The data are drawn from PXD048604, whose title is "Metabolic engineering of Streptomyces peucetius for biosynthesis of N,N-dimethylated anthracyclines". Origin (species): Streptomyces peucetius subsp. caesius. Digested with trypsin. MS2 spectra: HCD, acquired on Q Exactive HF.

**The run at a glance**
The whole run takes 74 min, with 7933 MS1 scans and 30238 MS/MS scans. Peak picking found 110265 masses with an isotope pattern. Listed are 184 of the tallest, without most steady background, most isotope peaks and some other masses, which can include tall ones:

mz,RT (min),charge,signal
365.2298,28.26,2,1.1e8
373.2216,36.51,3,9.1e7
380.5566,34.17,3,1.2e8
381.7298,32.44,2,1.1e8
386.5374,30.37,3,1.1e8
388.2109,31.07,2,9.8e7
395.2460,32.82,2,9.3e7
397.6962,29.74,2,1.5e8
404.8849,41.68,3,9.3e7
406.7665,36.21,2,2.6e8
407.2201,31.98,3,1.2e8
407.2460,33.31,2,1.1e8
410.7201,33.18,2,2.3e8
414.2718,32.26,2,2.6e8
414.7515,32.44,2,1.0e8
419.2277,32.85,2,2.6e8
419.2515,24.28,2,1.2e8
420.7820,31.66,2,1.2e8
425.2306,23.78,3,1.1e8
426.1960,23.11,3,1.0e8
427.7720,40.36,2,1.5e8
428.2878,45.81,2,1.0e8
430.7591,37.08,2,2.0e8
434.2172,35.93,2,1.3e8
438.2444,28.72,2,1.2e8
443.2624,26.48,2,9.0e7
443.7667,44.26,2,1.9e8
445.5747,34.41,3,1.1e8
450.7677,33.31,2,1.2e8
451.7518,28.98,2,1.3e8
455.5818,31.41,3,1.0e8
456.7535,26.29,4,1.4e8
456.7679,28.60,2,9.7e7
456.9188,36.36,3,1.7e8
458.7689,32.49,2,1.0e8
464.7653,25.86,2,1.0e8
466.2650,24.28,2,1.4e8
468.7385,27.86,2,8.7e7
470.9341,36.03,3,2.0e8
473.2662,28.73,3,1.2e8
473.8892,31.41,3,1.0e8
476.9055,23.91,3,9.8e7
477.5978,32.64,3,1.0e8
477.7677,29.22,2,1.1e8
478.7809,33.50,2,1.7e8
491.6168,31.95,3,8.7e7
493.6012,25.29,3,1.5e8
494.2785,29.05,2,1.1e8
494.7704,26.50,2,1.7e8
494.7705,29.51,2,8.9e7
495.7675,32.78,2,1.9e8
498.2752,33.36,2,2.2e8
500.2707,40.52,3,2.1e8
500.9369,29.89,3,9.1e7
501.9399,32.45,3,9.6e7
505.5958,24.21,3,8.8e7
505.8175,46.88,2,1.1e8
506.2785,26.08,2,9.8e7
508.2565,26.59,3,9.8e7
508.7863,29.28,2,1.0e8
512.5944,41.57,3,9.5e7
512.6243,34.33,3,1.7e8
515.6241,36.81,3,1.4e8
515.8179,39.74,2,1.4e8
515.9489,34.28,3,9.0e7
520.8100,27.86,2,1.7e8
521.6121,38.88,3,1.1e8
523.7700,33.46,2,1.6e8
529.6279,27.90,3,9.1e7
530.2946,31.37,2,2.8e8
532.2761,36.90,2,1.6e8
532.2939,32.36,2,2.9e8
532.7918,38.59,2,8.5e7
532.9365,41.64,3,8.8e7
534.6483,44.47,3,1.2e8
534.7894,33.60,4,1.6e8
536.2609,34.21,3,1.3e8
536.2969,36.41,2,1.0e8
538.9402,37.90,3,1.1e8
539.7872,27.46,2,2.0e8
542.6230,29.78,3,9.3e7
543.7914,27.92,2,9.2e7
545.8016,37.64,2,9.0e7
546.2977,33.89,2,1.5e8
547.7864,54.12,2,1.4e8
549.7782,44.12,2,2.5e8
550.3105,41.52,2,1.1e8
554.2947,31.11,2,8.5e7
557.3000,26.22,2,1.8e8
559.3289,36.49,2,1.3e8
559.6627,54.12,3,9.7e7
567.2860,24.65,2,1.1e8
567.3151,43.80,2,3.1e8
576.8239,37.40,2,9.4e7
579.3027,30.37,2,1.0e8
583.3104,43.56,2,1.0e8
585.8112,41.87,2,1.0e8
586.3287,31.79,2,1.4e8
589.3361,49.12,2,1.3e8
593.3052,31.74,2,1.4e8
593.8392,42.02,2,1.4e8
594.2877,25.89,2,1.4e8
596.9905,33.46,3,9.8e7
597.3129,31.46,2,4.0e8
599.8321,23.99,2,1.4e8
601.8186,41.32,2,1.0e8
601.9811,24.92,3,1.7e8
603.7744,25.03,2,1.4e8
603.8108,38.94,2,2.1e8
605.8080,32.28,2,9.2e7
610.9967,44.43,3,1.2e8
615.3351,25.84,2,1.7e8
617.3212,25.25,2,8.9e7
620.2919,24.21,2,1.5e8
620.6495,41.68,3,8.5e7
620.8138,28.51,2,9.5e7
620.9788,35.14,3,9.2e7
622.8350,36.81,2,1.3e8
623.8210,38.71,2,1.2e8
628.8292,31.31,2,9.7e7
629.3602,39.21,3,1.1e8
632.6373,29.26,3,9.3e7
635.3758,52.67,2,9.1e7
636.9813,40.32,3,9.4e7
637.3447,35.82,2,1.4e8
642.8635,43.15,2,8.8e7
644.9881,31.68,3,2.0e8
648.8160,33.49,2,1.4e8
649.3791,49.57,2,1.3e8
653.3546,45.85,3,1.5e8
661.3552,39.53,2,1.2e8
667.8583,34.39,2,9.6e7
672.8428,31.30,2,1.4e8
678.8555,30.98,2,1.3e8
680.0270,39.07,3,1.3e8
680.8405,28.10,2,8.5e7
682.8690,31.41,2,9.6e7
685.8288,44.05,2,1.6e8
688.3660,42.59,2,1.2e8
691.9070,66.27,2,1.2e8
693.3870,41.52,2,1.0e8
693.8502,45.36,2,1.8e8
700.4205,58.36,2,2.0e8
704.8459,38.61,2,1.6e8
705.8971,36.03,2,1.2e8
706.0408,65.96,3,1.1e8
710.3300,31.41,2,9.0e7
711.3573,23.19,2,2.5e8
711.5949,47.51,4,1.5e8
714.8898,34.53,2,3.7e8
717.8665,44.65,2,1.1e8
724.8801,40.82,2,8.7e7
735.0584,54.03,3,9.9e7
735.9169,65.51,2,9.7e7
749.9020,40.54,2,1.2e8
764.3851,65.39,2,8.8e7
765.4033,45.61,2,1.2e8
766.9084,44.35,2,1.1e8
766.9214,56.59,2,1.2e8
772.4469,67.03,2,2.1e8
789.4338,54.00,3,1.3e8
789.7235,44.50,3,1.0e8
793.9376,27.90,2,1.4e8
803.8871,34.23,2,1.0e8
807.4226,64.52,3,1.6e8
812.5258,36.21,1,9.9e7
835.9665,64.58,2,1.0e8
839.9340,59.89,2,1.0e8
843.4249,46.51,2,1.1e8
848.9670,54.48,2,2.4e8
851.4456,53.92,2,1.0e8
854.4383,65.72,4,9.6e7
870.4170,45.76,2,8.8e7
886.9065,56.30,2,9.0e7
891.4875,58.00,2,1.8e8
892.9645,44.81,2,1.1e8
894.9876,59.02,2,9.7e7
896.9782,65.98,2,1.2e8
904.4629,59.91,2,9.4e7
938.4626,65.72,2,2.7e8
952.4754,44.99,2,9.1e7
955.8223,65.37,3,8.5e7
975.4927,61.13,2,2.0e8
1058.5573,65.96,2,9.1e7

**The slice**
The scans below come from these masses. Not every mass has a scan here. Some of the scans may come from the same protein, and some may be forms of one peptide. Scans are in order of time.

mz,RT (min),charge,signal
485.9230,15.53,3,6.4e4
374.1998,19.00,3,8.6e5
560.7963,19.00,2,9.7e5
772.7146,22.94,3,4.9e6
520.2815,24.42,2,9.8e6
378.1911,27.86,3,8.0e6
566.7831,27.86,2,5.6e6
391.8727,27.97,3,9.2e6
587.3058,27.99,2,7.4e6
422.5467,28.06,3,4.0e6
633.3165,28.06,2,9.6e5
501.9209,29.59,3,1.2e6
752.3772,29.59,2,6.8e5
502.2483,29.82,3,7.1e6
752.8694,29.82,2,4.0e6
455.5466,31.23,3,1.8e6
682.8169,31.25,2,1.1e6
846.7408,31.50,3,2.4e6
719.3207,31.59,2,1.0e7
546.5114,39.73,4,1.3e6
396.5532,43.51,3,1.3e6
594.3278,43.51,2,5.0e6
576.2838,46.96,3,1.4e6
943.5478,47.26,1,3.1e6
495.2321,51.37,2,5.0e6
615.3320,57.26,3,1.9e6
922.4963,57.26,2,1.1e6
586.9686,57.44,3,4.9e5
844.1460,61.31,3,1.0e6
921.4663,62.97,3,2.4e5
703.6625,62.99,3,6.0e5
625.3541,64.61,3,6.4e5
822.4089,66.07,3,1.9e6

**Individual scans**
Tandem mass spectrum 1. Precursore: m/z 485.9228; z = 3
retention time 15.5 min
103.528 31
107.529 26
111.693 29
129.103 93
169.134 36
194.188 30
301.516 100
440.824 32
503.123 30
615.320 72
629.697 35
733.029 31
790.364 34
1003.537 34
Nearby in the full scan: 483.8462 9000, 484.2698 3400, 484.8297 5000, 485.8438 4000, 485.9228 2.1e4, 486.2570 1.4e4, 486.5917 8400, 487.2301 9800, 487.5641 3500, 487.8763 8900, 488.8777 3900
Match: KGEPVSDKPNAGTR
Chance of being right: 60%
Peak identities: 615.32 y6

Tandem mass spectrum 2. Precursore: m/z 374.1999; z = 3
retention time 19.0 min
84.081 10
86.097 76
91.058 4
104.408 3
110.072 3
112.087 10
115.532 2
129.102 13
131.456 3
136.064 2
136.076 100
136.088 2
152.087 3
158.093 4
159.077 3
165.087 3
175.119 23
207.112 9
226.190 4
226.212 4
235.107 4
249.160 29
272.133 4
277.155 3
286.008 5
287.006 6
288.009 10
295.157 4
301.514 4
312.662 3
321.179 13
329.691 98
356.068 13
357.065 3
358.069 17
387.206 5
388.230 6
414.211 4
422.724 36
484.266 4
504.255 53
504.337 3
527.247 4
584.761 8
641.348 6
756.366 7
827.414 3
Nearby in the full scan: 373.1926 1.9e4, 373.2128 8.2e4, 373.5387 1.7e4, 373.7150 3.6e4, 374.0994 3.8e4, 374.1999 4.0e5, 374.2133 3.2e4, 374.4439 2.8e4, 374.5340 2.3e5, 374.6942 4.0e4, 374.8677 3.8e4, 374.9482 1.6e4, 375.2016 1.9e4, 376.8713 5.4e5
Match: LYADNRVNR
Chance of being right: 99%
Peak identities: 175.12 y1; 388.23 y3; 329.69 y5^2; 387.21 y6^2; 422.72 y7^2; 504.26 y8^2; 277.16 b2; 158.09 y1-17; 272.13 y2-17; 641.35 y5-17; 321.18 y5-17^2; 827.41 y7-17; 414.21 y7-17^2; 249.16 a2; 207.11 int(YA-28); 235.11 int(YA); 484.27 int(NRVN); 86.10 immonium L/I; 112.09 immonium R-17; 136.08 immonium Y

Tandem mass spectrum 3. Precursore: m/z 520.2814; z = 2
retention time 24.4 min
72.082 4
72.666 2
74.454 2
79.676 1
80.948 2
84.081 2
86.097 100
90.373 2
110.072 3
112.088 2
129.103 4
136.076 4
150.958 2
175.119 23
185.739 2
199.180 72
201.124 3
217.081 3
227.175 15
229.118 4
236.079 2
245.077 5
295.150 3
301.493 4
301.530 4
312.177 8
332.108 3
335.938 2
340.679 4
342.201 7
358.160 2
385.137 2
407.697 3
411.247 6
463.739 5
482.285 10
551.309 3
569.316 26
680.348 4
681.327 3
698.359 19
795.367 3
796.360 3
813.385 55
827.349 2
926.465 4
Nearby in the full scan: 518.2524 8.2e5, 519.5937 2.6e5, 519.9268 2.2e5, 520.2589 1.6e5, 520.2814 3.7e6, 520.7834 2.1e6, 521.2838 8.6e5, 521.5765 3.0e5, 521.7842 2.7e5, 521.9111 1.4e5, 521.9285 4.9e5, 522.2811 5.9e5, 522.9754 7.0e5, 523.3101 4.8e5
Match: LLDESAVHR
Chance of being right: 99%
Peak identities: 175.12 y1; 312.18 y2; 411.25 y3; 482.29 y4; 569.32 y5; 698.36 y6; 813.39 y7; 926.47 y8; 463.74 y8^2; 227.18 b2; 342.20 b3; 295.15 y2-17; 551.31 y5-18; 680.35 y6-18; 681.33 y6-17; 340.68 y6-18^2; 795.37 y7-18; 796.36 y7-17; 199.18 a2; 201.12 int(LD-28); 217.08 int(ES); 229.12 int(LD); 245.08 int(DE); 332.11 int(DES); 358.16 int(LDE); 72.08 immonium V; 86.10 immonium L/I; 110.07 immonium H; 112.09 immonium R-17

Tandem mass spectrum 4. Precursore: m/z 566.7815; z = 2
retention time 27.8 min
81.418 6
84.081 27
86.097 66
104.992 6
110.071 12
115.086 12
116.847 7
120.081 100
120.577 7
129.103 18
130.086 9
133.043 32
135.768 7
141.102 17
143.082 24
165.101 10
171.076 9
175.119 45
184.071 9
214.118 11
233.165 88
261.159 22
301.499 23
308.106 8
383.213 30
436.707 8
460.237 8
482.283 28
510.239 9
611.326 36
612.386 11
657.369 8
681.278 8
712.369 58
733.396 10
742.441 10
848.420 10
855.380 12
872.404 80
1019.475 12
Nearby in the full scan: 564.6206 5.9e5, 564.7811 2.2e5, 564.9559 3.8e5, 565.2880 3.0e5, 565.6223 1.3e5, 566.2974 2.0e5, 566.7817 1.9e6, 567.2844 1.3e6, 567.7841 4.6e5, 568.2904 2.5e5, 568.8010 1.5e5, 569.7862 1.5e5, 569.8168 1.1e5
Match: LFC[+57.0215]TEVAHR
Chance of being right: 99%
Peak identities: 175.12 y1; 383.21 y3; 482.28 y4; 611.33 y5; 712.37 y6; 872.40 y7; 436.71 y7^2; 1019.48 y8; 510.24 y8^2; 261.16 b2; 855.38 y7-17; 233.17 a2; 308.11 int(FC[+57.0215]); 86.10 immonium L/I; 110.07 immonium H; 120.08 immonium F; 133.04 immonium C(cam)

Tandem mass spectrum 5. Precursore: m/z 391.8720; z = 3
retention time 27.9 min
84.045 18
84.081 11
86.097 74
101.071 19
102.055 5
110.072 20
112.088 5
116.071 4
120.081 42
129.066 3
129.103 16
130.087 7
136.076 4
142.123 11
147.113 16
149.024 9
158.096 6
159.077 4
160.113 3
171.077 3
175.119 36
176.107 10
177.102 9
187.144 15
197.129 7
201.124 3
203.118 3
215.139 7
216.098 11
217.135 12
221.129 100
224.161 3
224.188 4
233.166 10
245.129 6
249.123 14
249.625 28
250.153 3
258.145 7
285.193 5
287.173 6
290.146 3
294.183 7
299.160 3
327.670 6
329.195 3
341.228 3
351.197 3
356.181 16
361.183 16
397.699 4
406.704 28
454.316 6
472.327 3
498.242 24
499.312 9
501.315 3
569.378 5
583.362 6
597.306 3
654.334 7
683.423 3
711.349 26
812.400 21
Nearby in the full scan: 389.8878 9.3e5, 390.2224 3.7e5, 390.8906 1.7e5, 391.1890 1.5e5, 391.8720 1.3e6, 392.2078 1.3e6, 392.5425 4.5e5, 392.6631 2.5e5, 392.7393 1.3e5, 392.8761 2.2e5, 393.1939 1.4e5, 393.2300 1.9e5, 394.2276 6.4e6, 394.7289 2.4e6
Match: TFITGGVHADR
Chance of being right: 99%
Peak identities: 175.12 y1; 290.15 y2; 361.18 y3; 498.24 y4; 249.63 y4^2; 597.31 y5; 299.16 y5^2; 654.33 y6; 327.67 y6^2; 711.35 y7; 356.18 y7^2; 812.40 y8; 406.70 y8^2; 249.12 b2; 397.70 y8-18^2; 221.13 a2; 159.08 int(TG); 187.14 int(IT-28); 197.13 int(IT-18); 215.14 int(IT); 216.10 int(TGG); 86.10 immonium L/I; 110.07 immonium H; 112.09 immonium R-17; 120.08 immonium F

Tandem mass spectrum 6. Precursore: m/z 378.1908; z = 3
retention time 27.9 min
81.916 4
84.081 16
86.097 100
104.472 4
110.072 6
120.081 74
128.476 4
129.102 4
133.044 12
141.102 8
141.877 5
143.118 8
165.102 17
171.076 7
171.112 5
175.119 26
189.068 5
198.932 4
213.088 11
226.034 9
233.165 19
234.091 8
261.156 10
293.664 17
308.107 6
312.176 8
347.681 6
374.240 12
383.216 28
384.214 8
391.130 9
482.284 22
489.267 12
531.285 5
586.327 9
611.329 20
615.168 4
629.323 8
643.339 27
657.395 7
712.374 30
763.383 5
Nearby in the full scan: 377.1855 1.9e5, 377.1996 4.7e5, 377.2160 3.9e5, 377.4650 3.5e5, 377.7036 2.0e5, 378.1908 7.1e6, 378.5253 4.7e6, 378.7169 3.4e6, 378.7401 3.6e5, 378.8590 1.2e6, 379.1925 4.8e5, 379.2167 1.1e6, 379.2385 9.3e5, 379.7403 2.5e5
The same neutral mass as scan 4, in a different charge state and at about the same time. Shared peaks include that scan's b2, y1, y3, y4, y5 and y6.
Match: LFC[+57.0215]TEVAHR
Chance of being right: 99%
Peak identities: 175.12 y1; 312.18 y2; 383.22 y3; 482.28 y4; 611.33 y5; 712.37 y6; 261.16 b2; 347.68 y6-18^2; 233.17 a2; 143.12 int(VA-28); 171.11 int(VA); 308.11 int(FC[+57.0215]); 391.13 int(C[+57.0215]TE); 86.10 immonium L/I; 110.07 immonium H; 120.08 immonium F; 133.04 immonium C(cam)

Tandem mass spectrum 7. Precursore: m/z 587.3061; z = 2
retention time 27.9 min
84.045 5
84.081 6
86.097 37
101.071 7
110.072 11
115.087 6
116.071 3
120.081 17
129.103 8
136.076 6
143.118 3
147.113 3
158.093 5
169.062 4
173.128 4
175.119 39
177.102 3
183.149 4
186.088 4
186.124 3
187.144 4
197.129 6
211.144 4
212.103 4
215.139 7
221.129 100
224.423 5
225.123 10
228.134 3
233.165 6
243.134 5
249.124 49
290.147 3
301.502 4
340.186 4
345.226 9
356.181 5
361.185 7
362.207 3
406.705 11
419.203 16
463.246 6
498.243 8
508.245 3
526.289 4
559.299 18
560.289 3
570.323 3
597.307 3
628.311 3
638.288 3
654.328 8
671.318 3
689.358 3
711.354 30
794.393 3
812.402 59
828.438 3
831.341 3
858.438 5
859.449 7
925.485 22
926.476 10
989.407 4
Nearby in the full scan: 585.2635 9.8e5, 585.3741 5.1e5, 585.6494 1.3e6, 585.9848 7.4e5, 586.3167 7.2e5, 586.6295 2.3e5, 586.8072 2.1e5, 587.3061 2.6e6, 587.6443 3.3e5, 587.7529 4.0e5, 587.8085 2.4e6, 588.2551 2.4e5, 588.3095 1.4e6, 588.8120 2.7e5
The same neutral mass as scan 5, in a different charge state and at about the same time. The peaks in common include scan 5's y3, y4, y5, y6, y7, y7^2, y8 and y8^2.
Match: TFITGGVHADR
Chance of being right: 99%
Peak identities: 175.12 y1; 290.15 y2; 361.19 y3; 498.24 y4; 597.31 y5; 654.33 y6; 711.35 y7; 356.18 y7^2; 812.40 y8; 406.71 y8^2; 925.49 y9; 249.12 b2; 362.21 b3; 158.09 y1-17; 794.39 y8-18; 221.13 a2; 187.14 int(IT-28); 197.13 int(IT-18); 215.14 int(IT); 86.10 immonium L/I; 110.07 immonium H; 120.08 immonium F

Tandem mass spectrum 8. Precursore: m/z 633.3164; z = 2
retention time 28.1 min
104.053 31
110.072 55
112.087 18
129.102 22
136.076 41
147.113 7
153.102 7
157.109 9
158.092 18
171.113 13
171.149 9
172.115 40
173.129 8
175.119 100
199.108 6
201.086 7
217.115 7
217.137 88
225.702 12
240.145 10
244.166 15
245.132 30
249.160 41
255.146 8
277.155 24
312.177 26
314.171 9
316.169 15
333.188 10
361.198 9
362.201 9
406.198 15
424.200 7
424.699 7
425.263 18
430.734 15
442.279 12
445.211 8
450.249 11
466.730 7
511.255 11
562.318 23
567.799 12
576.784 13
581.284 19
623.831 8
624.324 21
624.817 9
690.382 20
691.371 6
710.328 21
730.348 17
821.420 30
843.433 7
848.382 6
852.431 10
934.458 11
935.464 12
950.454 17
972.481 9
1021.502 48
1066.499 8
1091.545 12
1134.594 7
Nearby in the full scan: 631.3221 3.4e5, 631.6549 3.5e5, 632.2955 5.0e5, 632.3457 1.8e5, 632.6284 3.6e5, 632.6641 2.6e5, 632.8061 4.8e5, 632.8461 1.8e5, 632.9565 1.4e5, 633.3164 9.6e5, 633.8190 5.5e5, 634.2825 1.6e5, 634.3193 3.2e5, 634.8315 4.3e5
Match: MLAEMQHLHR
Chance of being right: 99%
Peak identities: 175.12 y1; 312.18 y2; 425.26 y3; 562.32 y4; 690.38 y5; 821.42 y6; 950.45 y7; 1021.50 y8; 511.26 y8^2; 1134.59 y9; 567.80 y9^2; 245.13 b2; 316.17 b3; 445.21 b4; 157.11 y1-18; 158.09 y1-17; 466.73 y7-18^2; 217.14 a2; 201.09 int(AE); 314.17 int(LAE); 104.05 immonium M; 110.07 immonium H; 112.09 immonium R-17

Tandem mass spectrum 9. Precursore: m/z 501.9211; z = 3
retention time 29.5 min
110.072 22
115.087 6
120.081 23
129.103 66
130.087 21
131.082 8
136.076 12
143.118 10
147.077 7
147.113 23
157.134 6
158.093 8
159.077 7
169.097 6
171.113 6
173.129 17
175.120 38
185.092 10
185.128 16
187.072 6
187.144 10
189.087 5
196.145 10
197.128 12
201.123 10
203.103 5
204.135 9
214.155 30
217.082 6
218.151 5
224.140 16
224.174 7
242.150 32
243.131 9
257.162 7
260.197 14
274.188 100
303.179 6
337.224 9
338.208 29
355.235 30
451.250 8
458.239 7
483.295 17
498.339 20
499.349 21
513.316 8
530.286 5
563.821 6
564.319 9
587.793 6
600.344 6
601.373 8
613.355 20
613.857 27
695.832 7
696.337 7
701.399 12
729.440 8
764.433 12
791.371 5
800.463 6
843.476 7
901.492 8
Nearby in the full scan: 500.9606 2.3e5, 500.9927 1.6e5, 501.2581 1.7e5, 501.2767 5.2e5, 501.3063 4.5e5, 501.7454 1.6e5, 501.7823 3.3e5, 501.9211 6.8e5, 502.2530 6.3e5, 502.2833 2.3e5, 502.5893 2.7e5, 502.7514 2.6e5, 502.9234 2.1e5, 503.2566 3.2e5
Match: LSEDGTHYVLNGAK
Chance of being right: 99%
Peak identities: 147.11 y1; 218.15 y2; 601.37 y6; 764.43 y7; 901.49 y8; 451.25 y8^2; 530.29 y10^2; 587.79 y11^2; 695.83 y13^2; 201.12 b2; 129.10 y1-18; 130.09 y1-17; 257.16 y3-18; 173.13 a2; 110.07 immonium H; 136.08 immonium Y; 696.34 y13^2 M+1

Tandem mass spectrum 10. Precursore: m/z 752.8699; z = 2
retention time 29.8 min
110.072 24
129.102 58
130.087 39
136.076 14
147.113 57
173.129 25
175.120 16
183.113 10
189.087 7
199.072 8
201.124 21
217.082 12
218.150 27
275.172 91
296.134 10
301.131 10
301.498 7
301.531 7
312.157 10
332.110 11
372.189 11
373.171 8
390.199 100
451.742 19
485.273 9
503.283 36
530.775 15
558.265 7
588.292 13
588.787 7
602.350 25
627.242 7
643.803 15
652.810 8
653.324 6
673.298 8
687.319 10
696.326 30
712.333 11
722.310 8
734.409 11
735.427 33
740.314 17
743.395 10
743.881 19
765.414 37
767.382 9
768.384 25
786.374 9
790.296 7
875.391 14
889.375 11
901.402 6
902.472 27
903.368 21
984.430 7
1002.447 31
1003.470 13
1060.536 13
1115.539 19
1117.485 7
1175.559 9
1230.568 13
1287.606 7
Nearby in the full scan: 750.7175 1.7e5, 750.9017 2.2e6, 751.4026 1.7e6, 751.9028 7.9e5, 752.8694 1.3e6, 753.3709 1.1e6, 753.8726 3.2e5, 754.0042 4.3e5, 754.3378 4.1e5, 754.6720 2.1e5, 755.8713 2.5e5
Against scan 9, this peptide measures about 0.98 Da heavier. Recurring here: that scan's b2, y1 and y2. Shifted by that mass, divided by the ion's charge: that scan's y6 to 602.35, y7 to 765.41, y8 to 902.47, y8^2 to 451.74, y10^2 to 530.78.
Match: LSEDGTHYVLN[+0.9840]GAK
Chance of being right: 99%
Peak identities: 147.11 y1; 218.15 y2; 275.17 y3; 390.20 y4; 503.28 y5; 602.35 y6; 765.41 y7; 902.47 y8; 451.74 y8^2; 1060.54 y10; 530.78 y10^2; 1175.56 y11; 588.29 y11^2; 652.81 y12^2; 696.33 y13^2; 201.12 b2; 740.31 b7; 1002.45 b9; 1115.54 b10; 1230.57 b11; 129.10 y1-18; 130.09 y1-17; 372.19 y4-18; 373.17 y4-17; 643.80 y12-18^2; 687.32 y13-18^2; 183.11 b2-18; 312.16 b3-18; 722.31 b7-18; 173.13 a2; 189.09 int(SE-28); 199.07 int(SE-18); 217.08 int(SE); 296.13 int(GTH); 301.13 int(HY); 332.11 int(SED); 110.07 immonium H; 136.08 immonium Y

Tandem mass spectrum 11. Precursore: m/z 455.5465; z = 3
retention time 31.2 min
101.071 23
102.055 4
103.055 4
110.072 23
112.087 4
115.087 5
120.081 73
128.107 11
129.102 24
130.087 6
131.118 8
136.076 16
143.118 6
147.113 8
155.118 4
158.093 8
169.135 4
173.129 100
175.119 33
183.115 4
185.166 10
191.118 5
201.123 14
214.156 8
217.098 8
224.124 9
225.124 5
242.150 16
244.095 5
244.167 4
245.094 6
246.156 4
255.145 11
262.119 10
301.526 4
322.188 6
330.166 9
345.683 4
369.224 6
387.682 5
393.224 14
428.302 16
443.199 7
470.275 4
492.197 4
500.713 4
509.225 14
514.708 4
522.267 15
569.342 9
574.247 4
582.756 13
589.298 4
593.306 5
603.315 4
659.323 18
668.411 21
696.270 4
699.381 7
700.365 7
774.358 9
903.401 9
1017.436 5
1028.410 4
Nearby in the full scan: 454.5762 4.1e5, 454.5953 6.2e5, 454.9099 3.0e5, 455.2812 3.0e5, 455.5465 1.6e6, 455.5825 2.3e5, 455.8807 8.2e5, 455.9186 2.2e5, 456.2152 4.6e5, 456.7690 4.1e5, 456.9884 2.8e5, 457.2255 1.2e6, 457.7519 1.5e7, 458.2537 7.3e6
Match: TVFNEDHEAFR
Chance of being right: 99%
Peak identities: 175.12 y1; 322.19 y2; 393.22 y3; 522.27 y4; 659.32 y5; 330.17 y5^2; 774.36 y6; 387.68 y6^2; 903.40 y7; 1017.44 y8; 509.23 y8^2; 582.76 y9^2; 201.12 b2; 158.09 y1-17; 443.20 y7-18^2; 500.71 y8-17^2; 183.12 b2-18; 574.25 b5-17; 173.13 a2; 244.10 int(NE); 262.12 int(FN); 102.06 immonium E; 110.07 immonium H; 112.09 immonium R-17; 120.08 immonium F

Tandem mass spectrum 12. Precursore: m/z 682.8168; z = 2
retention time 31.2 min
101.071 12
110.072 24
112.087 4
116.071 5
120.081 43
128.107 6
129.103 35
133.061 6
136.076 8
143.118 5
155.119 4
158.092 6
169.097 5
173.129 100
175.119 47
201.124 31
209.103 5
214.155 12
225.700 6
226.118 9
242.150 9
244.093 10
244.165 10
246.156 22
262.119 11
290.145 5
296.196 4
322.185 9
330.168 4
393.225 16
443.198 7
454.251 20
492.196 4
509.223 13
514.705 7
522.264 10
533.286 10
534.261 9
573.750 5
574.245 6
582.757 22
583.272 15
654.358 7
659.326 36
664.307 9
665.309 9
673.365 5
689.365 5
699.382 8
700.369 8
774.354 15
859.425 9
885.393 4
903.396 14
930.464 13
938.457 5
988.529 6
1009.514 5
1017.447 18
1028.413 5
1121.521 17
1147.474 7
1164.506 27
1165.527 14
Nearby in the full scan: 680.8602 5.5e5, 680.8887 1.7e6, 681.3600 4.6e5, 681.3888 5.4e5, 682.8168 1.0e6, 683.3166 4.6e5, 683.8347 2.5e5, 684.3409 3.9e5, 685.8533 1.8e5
Same neutral mass as scan 11, in a different charge state and at about the same time. The peaks in common include that scan's y4, y5, y5^2, y6, y7, y8, y8^2 and y9^2.
Match: TVFNEDHEAFR
Chance of being right: 99%
Peak identities: 175.12 y1; 322.19 y2; 393.23 y3; 522.26 y4; 659.33 y5; 330.17 y5^2; 774.35 y6; 903.40 y7; 1017.45 y8; 509.22 y8^2; 1164.51 y9; 582.76 y9^2; 201.12 b2; 158.09 y1-17; 885.39 y7-18; 443.20 y7-18^2; 1147.47 y9-17; 573.75 y9-18^2; 574.25 b5-17; 173.13 a2; 244.09 int(NE); 262.12 int(FN); 110.07 immonium H; 112.09 immonium R-17; 120.08 immonium F

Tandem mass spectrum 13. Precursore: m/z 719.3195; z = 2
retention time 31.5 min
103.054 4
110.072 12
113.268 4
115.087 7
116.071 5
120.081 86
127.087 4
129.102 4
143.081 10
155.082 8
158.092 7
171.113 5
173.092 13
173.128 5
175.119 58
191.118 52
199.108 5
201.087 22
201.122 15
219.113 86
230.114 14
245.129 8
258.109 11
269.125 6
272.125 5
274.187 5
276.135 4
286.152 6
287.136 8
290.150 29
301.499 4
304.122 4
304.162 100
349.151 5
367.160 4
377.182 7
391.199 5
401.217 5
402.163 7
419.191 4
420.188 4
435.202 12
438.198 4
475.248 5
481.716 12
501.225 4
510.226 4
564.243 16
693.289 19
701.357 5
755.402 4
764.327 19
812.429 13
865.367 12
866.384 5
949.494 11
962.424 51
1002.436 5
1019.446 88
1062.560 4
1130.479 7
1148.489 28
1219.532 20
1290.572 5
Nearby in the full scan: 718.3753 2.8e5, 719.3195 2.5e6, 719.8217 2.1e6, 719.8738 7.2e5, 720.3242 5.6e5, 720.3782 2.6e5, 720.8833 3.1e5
Match: FAAEGPTAEEMER
Chance of being right: 99%
Peak identities: 175.12 y1; 304.16 y2; 435.20 y3; 564.24 y4; 693.29 y5; 764.33 y6; 865.37 y7; 962.42 y8; 481.72 y8^2; 1019.45 y9; 510.23 y9^2; 1148.49 y10; 1219.53 y11; 1290.57 y12; 219.11 b2; 290.15 b3; 419.19 b4; 158.09 y1-17; 286.15 y2-18; 287.14 y2-17; 501.23 y9-18^2; 1130.48 y10-18; 191.12 a2; 391.20 a4; 115.09 int(AA-28); 127.09 int(GP-28); 143.08 int(AA); 155.08 int(GP); 171.11 int(PT-28); 173.09 int(TA); 199.11 int(PT); 201.09 int(AE); 258.11 int(AEG); 272.13 int(AAE); 120.08 immonium F

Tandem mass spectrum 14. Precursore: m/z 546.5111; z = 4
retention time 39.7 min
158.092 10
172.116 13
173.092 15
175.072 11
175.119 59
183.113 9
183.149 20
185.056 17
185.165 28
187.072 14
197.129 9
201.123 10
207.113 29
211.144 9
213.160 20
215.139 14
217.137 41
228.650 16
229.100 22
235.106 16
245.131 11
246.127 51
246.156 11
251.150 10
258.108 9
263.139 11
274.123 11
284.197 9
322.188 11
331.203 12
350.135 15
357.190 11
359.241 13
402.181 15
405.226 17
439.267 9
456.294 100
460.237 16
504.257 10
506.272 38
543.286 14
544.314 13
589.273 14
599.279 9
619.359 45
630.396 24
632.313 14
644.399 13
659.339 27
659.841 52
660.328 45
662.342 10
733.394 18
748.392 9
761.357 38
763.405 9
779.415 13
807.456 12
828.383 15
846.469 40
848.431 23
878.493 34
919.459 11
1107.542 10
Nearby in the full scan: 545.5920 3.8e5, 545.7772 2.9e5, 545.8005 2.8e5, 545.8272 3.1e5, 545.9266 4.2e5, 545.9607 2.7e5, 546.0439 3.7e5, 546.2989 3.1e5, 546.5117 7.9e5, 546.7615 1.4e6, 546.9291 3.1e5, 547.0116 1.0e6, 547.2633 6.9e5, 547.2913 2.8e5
Match: C[+57.0215]LQLHGGYGFMNE[+57.0215]YPIAR
Chance of being right: 40%
Next best: C[+57.0215]LQLH[+57.0215]GGYGFMNEYPIAR [20%]; C[+57.0215]LQLHGGYGFM[+57.0215]NEYPIAR [10%]
Peak identities, taking the likeliest candidate: 175.12 y1; 246.16 y2; 359.24 y3; 456.29 y4; 228.65 y4^2; 619.36 y5; 919.46 y7; 460.24 y7^2; 274.12 b2; 402.18 b3; 158.09 y1-17; 439.27 y4-17; 246.13 a2

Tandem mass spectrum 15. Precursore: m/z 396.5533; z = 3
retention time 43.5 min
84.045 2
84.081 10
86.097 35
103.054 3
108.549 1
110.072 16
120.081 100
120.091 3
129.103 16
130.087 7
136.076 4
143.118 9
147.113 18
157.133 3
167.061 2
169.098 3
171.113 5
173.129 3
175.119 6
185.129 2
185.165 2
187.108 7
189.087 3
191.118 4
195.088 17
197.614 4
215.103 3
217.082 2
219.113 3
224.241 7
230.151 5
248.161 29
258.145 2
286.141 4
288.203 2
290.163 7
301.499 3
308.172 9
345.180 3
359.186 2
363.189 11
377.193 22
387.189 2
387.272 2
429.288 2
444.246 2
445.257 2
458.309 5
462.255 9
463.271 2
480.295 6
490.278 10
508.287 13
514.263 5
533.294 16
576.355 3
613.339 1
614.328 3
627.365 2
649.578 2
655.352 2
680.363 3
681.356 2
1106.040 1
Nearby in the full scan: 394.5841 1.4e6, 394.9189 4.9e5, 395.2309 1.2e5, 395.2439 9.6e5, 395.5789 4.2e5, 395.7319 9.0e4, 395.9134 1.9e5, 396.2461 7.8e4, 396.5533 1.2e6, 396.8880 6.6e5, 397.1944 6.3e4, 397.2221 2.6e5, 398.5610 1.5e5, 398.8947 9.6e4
Match: HGISLFAVDTK
Chance of being right: 99%
Peak identities: 147.11 y1; 248.16 y2; 363.19 y3; 462.26 y4; 533.29 y5; 680.36 y6; 195.09 b2; 308.17 b3; 508.29 b5; 655.35 b6; 129.10 y1-18; 130.09 y1-17; 230.15 y2-18; 345.18 y3-18; 444.25 y4-18; 258.15 y5-18^2; 290.16 b3-18; 377.19 b4-18; 490.28 b5-18; 480.30 a5; 627.37 a6; 143.12 int(GI-28); 171.11 int(GI); 187.11 int(VD-28); 189.09 int(DT-28); 191.12 int(FA-28); 215.10 int(VD); 217.08 int(DT); 219.11 int(FA); 286.14 int(AVD); 387.19 int(AVDT); 84.08 immonium K-17; 86.10 immonium L/I; 110.07 immonium H; 120.08 immonium F

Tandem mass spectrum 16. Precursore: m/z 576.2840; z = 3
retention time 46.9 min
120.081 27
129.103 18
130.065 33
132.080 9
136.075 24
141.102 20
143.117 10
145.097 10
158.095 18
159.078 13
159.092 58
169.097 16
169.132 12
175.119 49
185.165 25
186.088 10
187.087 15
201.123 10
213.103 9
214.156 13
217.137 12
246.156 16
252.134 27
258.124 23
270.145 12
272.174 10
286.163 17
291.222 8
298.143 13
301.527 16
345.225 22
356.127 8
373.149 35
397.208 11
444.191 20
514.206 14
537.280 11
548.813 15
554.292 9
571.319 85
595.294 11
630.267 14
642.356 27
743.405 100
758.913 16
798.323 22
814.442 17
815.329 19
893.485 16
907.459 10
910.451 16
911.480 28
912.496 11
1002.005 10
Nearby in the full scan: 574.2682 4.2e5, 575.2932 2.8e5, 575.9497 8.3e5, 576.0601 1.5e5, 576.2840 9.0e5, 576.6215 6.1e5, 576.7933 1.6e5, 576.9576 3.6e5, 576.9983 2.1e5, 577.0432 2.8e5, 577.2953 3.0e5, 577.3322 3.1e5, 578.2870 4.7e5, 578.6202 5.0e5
Match: WADWAANPATAPEAVR selected as M+1
Chance of being right: 99%
Peak identities: 175.12 y1; 345.23 y3; 571.32 y5; 286.16 y5^2; 642.36 y6; 743.41 y7; 814.44 y8; 258.12 b2; 373.15 b3; 630.27 b5; 158.10 y1-17; 554.29 y5-17; 893.49 y9-18; 798.32 b7-17; 141.10 int(PA-28); 169.10 int(PA); 186.09 int(AN); 252.13 int(PAT-18); 270.15 int(PAT); 397.21 int(PEAV); 159.09 immonium W

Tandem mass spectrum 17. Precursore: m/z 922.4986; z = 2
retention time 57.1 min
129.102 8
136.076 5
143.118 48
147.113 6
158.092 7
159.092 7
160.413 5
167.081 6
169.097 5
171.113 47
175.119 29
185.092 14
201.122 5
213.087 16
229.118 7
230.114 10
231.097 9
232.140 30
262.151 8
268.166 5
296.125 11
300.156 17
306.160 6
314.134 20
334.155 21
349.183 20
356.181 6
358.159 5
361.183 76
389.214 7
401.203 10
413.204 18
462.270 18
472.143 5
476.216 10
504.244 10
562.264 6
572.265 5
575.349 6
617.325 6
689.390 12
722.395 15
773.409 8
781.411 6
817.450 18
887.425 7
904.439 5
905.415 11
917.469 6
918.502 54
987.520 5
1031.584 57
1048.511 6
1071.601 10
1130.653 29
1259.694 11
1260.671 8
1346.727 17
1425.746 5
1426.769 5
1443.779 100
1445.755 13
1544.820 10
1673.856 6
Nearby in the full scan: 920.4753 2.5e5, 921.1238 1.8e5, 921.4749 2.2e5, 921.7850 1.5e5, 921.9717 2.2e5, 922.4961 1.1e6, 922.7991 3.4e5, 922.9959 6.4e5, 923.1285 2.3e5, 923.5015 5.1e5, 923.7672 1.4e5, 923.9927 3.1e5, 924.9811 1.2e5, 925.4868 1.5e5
Match: AVETPSEVLTQNILSSR
Chance of being right: 99%
Peak identities: 175.12 y1; 262.15 y2; 349.18 y3; 462.27 y4; 575.35 y5; 689.39 y6; 817.45 y7; 918.50 y8; 1031.58 y9; 1130.65 y10; 1259.69 y11; 1346.73 y12; 1443.78 y13; 722.40 y13^2; 1544.82 y14; 1673.86 y15; 171.11 b2; 300.16 b3; 401.20 b4; 158.09 y1-17; 1426.77 y13-17; 143.12 a2; 167.08 int(PS-18); 185.09 int(PS); 201.12 int(LS); 213.09 int(ET-18); 229.12 int(VE); 230.11 int(TQ); 231.10 int(ET); 296.13 int(PSE-18); 314.13 int(PSE); 413.20 int(PSEV)

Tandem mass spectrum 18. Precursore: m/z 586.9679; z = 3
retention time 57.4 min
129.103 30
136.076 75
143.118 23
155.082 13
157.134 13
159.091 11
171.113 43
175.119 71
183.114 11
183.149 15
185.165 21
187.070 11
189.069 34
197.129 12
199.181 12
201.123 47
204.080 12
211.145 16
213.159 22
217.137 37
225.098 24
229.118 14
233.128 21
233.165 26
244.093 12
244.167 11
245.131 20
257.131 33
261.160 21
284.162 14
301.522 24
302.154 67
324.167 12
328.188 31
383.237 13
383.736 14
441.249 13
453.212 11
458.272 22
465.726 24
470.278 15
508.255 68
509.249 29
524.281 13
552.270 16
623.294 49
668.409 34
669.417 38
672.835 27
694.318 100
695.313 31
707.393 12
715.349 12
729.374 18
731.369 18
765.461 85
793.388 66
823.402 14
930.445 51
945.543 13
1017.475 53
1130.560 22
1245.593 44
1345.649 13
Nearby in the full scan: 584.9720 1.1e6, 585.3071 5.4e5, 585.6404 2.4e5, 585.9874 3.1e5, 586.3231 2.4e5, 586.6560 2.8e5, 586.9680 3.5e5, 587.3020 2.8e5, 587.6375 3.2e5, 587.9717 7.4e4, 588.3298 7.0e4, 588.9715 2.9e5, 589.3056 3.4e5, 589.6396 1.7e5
Match: IGMLVDLSHVADTTMR
Chance of being right: 99%
Peak identities: 175.12 y1; 508.26 y4; 694.32 y6; 793.39 y7; 930.45 y8; 465.73 y8^2; 1017.48 y9; 1130.56 y10; 1245.59 y11; 672.84 y12^2; 729.37 y13^2; 823.40 y15^2; 171.11 b2; 302.15 b3; 524.28 b10-18^2; 143.12 a2; 183.11 int(LS-18); 185.17 int(LV-28); 187.07 int(AD); 189.07 int(GM); 201.12 int(LS); 213.16 int(LV); 217.14 int(ML-28); 225.10 int(SH); 229.12 int(DL); 245.13 int(ML); 324.17 int(SHV); 328.19 int(LVD); 453.21 int(DLSH)
Apparently also in the isolation window: LFLNENPYPPLPSVR, charge 3, m/z 585.99; its peaks: 261.16 b2; 458.27 y4; 668.41 y6; 731.37 b6; 765.46 y7

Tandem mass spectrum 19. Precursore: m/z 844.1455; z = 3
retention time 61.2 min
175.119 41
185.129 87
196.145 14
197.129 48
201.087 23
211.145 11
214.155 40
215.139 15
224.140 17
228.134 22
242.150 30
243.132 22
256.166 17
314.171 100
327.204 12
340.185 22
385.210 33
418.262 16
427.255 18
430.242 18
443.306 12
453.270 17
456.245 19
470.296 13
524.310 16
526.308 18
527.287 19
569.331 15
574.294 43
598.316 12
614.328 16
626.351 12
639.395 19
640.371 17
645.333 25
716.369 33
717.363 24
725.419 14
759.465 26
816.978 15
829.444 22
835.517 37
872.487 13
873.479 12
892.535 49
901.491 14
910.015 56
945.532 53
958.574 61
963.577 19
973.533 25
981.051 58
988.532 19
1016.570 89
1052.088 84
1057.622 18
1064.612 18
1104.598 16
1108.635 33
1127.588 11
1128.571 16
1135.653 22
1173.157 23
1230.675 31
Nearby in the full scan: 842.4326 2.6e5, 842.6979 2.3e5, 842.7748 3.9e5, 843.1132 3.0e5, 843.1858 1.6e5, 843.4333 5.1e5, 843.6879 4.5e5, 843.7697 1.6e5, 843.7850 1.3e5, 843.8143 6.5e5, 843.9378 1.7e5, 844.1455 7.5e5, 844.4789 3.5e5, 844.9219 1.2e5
Match: unassigned

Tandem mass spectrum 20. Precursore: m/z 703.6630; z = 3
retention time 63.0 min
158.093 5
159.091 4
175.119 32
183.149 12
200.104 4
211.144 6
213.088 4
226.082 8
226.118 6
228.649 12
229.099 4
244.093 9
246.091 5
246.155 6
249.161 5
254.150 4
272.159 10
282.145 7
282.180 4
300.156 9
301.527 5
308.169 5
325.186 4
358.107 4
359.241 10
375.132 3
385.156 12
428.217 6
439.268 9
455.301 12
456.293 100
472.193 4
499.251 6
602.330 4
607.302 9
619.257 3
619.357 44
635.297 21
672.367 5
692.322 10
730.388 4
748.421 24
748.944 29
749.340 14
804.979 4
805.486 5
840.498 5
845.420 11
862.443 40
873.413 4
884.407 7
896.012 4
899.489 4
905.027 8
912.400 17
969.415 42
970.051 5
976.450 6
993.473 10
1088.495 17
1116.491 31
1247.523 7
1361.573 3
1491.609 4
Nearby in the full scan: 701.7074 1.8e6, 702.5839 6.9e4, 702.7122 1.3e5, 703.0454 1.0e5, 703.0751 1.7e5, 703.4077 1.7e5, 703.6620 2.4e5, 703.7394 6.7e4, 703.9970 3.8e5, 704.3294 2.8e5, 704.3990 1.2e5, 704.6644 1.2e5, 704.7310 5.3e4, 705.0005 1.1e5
Match: C[+39.9949]LQLHGGYGFMNEYPIAR
Chance of being right: 70%
Peak identities: 175.12 y1; 246.16 y2; 359.24 y3; 456.29 y4; 228.65 y4^2; 619.36 y5; 862.44 y7; 993.47 y8; 385.16 b3; 635.30 b5; 692.32 b6; 749.34 b7; 912.40 b8; 969.42 b9; 1116.49 b10; 1247.52 b11; 1361.57 b12; 158.09 y1-17; 439.27 y4-17; 602.33 y5-17; 730.39 y6-18; 845.42 y7-17; 976.45 y8-17; 229.10 a2; 607.30 a5; 884.41 a8; 1088.50 a10; 183.15 int(PI-28); 211.14 int(PI); 226.08 int(NE-18); 244.09 int(NE); 246.09 int(MN); 282.18 int(PIA); 308.17 int(LHG); 375.13 int(MNE)

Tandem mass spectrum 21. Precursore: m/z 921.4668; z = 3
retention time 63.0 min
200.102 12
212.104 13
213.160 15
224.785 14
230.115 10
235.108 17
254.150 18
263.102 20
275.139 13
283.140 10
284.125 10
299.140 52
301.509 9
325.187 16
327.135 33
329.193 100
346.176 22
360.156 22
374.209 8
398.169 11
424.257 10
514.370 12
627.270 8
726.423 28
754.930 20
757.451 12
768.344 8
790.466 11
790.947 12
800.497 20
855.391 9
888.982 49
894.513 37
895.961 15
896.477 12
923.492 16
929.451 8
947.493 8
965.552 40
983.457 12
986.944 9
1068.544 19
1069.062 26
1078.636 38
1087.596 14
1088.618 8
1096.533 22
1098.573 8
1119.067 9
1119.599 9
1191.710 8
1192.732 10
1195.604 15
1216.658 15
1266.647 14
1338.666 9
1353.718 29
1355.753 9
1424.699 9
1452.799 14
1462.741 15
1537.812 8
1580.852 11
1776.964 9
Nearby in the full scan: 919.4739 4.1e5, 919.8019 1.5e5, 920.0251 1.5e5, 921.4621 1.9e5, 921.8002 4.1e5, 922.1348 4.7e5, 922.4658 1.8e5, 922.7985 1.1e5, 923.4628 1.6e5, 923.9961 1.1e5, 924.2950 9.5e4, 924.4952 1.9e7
Match: YYAQTPFDPVGAVHETADGAGLLLTR
Chance of being right: 90%
Peak identities: 800.50 y8; 1087.60 y11; 1216.66 y12; 1353.72 y13; 1452.80 y14; 1580.85 y16; 1776.96 y18; 888.98 y18^2; 1068.54 y21^2; 1119.07 y22^2; 327.14 b2; 398.17 b3; 627.27 b5; 299.14 a2; 254.15 int(PVG); 325.19 int(PVGA); 346.18 int(TPF); 360.16 int(PFD); 424.26 int(PVGAV)

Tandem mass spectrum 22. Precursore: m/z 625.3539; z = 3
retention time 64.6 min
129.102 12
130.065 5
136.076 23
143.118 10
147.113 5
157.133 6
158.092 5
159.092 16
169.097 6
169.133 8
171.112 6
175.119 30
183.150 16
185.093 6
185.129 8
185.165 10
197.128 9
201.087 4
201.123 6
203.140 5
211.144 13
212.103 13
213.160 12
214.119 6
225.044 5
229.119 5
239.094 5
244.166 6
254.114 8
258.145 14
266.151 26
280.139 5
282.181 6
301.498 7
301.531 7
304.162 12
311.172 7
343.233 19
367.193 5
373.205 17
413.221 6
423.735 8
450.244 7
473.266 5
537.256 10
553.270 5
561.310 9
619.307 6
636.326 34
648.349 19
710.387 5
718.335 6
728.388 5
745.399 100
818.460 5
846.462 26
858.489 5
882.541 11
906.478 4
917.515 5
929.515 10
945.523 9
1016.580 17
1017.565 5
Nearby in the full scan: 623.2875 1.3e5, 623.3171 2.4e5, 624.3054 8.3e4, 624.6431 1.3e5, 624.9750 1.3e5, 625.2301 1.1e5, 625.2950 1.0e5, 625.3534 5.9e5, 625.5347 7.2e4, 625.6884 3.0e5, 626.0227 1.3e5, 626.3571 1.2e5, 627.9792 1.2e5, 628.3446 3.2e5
Match: WAAHAVPLVALPSSLWR
Chance of being right: 99%
Peak identities: 175.12 y1; 561.31 y4; 648.35 y5; 745.40 y6; 373.21 y6^2; 858.49 y7; 929.52 y8; 537.26 b5; 636.33 b6; 367.19 b7^2; 846.46 b8; 423.74 b8^2; 945.52 b9; 473.27 b9^2; 1016.58 b10; 158.09 y1-17; 143.12 int(AV-28); 157.13 int(AL-28); 169.13 int(VP-28); 171.11 int(AV); 183.15 int(PL-28); 185.09 int(PS); 185.13 int(AL); 185.17 int(LV-28); 197.13 int(VP); 201.12 int(SL); 211.14 int(PL); 213.16 int(LV); 280.14 int(AAH); 282.18 int(ALP); 159.09 immonium W

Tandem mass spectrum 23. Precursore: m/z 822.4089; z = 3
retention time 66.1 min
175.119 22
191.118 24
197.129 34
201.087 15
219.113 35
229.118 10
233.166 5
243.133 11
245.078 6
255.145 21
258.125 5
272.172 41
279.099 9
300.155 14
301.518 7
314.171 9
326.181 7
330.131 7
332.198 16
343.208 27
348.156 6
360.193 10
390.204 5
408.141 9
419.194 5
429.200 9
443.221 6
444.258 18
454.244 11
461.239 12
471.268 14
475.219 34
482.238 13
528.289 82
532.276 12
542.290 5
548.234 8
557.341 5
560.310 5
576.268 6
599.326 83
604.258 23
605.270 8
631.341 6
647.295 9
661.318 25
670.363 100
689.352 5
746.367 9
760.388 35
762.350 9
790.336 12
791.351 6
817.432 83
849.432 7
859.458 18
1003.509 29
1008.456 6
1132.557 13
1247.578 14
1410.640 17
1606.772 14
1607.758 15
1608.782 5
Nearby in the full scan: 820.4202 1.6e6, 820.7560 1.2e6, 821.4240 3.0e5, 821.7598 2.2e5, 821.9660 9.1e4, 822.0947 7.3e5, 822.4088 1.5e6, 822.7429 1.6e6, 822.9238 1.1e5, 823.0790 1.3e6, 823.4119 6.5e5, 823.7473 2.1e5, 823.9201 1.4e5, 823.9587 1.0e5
Match: AFIEAEVVPVYDEWFAAGQAPR
Chance of being right: 99%
Peak identities: 175.12 y1; 272.17 y2; 343.21 y3; 471.27 y4; 528.29 y5; 599.33 y6; 670.36 y7; 817.43 y8; 1003.51 y9; 1132.56 y10; 1247.58 y11; 1410.64 y12; 1606.77 y14; 219.11 b2; 332.20 b3; 461.24 b4; 532.28 b5; 661.32 b6; 760.39 b7; 859.46 b8; 255.15 y2-17; 326.18 y3-17; 454.24 y4-17; 191.12 a2; 197.13 int(VP); 201.09 int(EA); 229.12 int(EV); 243.13 int(IE); 245.08 int(DE); 279.10 int(YD); 300.16 int(AEV); 314.17 int(IEA); 330.13 int(EAE); 360.19 int(PVY); 390.20 int(FIE); 408.14 int(YDE); 429.20 int(EAEV); 475.22 int(PVYD); 604.26 int(PVYDE); 790.34 int(PVYDEW)

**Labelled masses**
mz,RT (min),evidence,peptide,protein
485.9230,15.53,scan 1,KGEPVSDKPNAGTR (uncertain),-
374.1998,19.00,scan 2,LYADNRVNR,Acyl-CoA dehydrogenase family protein (A0ABY6I8C4)
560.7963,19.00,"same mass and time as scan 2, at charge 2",LYADNRVNR,Acyl-CoA dehydrogenase family protein (A0ABY6I8C4)
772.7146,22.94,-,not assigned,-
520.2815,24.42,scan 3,LLDESAVHR,-
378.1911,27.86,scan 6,LFC[+57.0215]TEVAHR,Acyl-CoA dehydrogenase family protein (A0ABY6I8C4)
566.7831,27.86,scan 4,LFC[+57.0215]TEVAHR,Acyl-CoA dehydrogenase family protein (A0ABY6I8C4)
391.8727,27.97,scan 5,TFITGGVHADR,Acyl-CoA dehydrogenase family protein (A0ABY6I8C4)
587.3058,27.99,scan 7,TFITGGVHADR,Acyl-CoA dehydrogenase family protein (A0ABY6I8C4)
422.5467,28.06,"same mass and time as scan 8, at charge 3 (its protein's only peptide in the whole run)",MLAEMQHLHR,paaC (rests on one peptide)
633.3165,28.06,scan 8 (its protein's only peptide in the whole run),MLAEMQHLHR,paaC (rests on one peptide)
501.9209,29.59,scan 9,LSEDGTHYVLNGAK,Acyl-CoA dehydrogenase family protein (A0ABY6I8C4)
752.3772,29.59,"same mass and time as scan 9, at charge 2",LSEDGTHYVLNGAK,Acyl-CoA dehydrogenase family protein (A0ABY6I8C4)
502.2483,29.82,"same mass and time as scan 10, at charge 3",LSEDGTHYVLN[+0.9840]GAK,Acyl-CoA dehydrogenase family protein (A0ABY6I8C4)
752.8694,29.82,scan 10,LSEDGTHYVLN[+0.9840]GAK,Acyl-CoA dehydrogenase family protein (A0ABY6I8C4)
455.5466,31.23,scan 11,TVFNEDHEAFR,Acyl-CoA dehydrogenase family protein (A0ABY6I8C4)
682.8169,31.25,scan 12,TVFNEDHEAFR,Acyl-CoA dehydrogenase family protein (A0ABY6I8C4)
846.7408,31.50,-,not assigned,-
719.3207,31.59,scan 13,FAAEGPTAEEMER,-
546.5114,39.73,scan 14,C[+57.0215]LQLHGGYGFMNE[+57.0215]YPIAR (only a guess),"Acyl-CoA dehydrogenase family protein (A0ABY6I8C4), if the peptide is right"
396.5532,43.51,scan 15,HGISLFAVDTK,Acyl-CoA dehydrogenase family protein (A0ABY6I8C4)
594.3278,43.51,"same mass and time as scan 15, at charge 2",HGISLFAVDTK,Acyl-CoA dehydrogenase family protein (A0ABY6I8C4)
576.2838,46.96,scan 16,WADWAANPATAPEAVR selected as M+1,-
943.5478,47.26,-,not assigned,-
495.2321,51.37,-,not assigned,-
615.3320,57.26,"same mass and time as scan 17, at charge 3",AVETPSEVLTQNILSSR,-
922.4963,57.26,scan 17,AVETPSEVLTQNILSSR,-
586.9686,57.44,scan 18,IGMLVDLSHVADTTMR,-
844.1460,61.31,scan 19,not assigned,-
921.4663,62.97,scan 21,YYAQTPFDPVGAVHETADGAGLLLTR,-
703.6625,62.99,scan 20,C[+39.9949]LQLHGGYGFMNEYPIAR (uncertain),"Acyl-CoA dehydrogenase family protein (A0ABY6I8C4), if the peptide is right"
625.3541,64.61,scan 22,WAAHAVPLVALPSSLWR,-
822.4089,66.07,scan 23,AFIEAEVVPVYDEWFAAGQAPR,Acyl-CoA dehydrogenase family protein (A0ABY6I8C4)

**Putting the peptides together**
- Scans 2, 4, 5, 6, 7, 9, 10, 11, 12, 15 and 23: 7 peptides of Acyl-CoA dehydrogenase family protein (OGH68_12605, A0ABY6I8C4). These scans cover residues 4-14, 19-40, 144-168, 185-195, 327-335 and 358-366 of its 385 residues. Scans 14 and 20 may belong here too.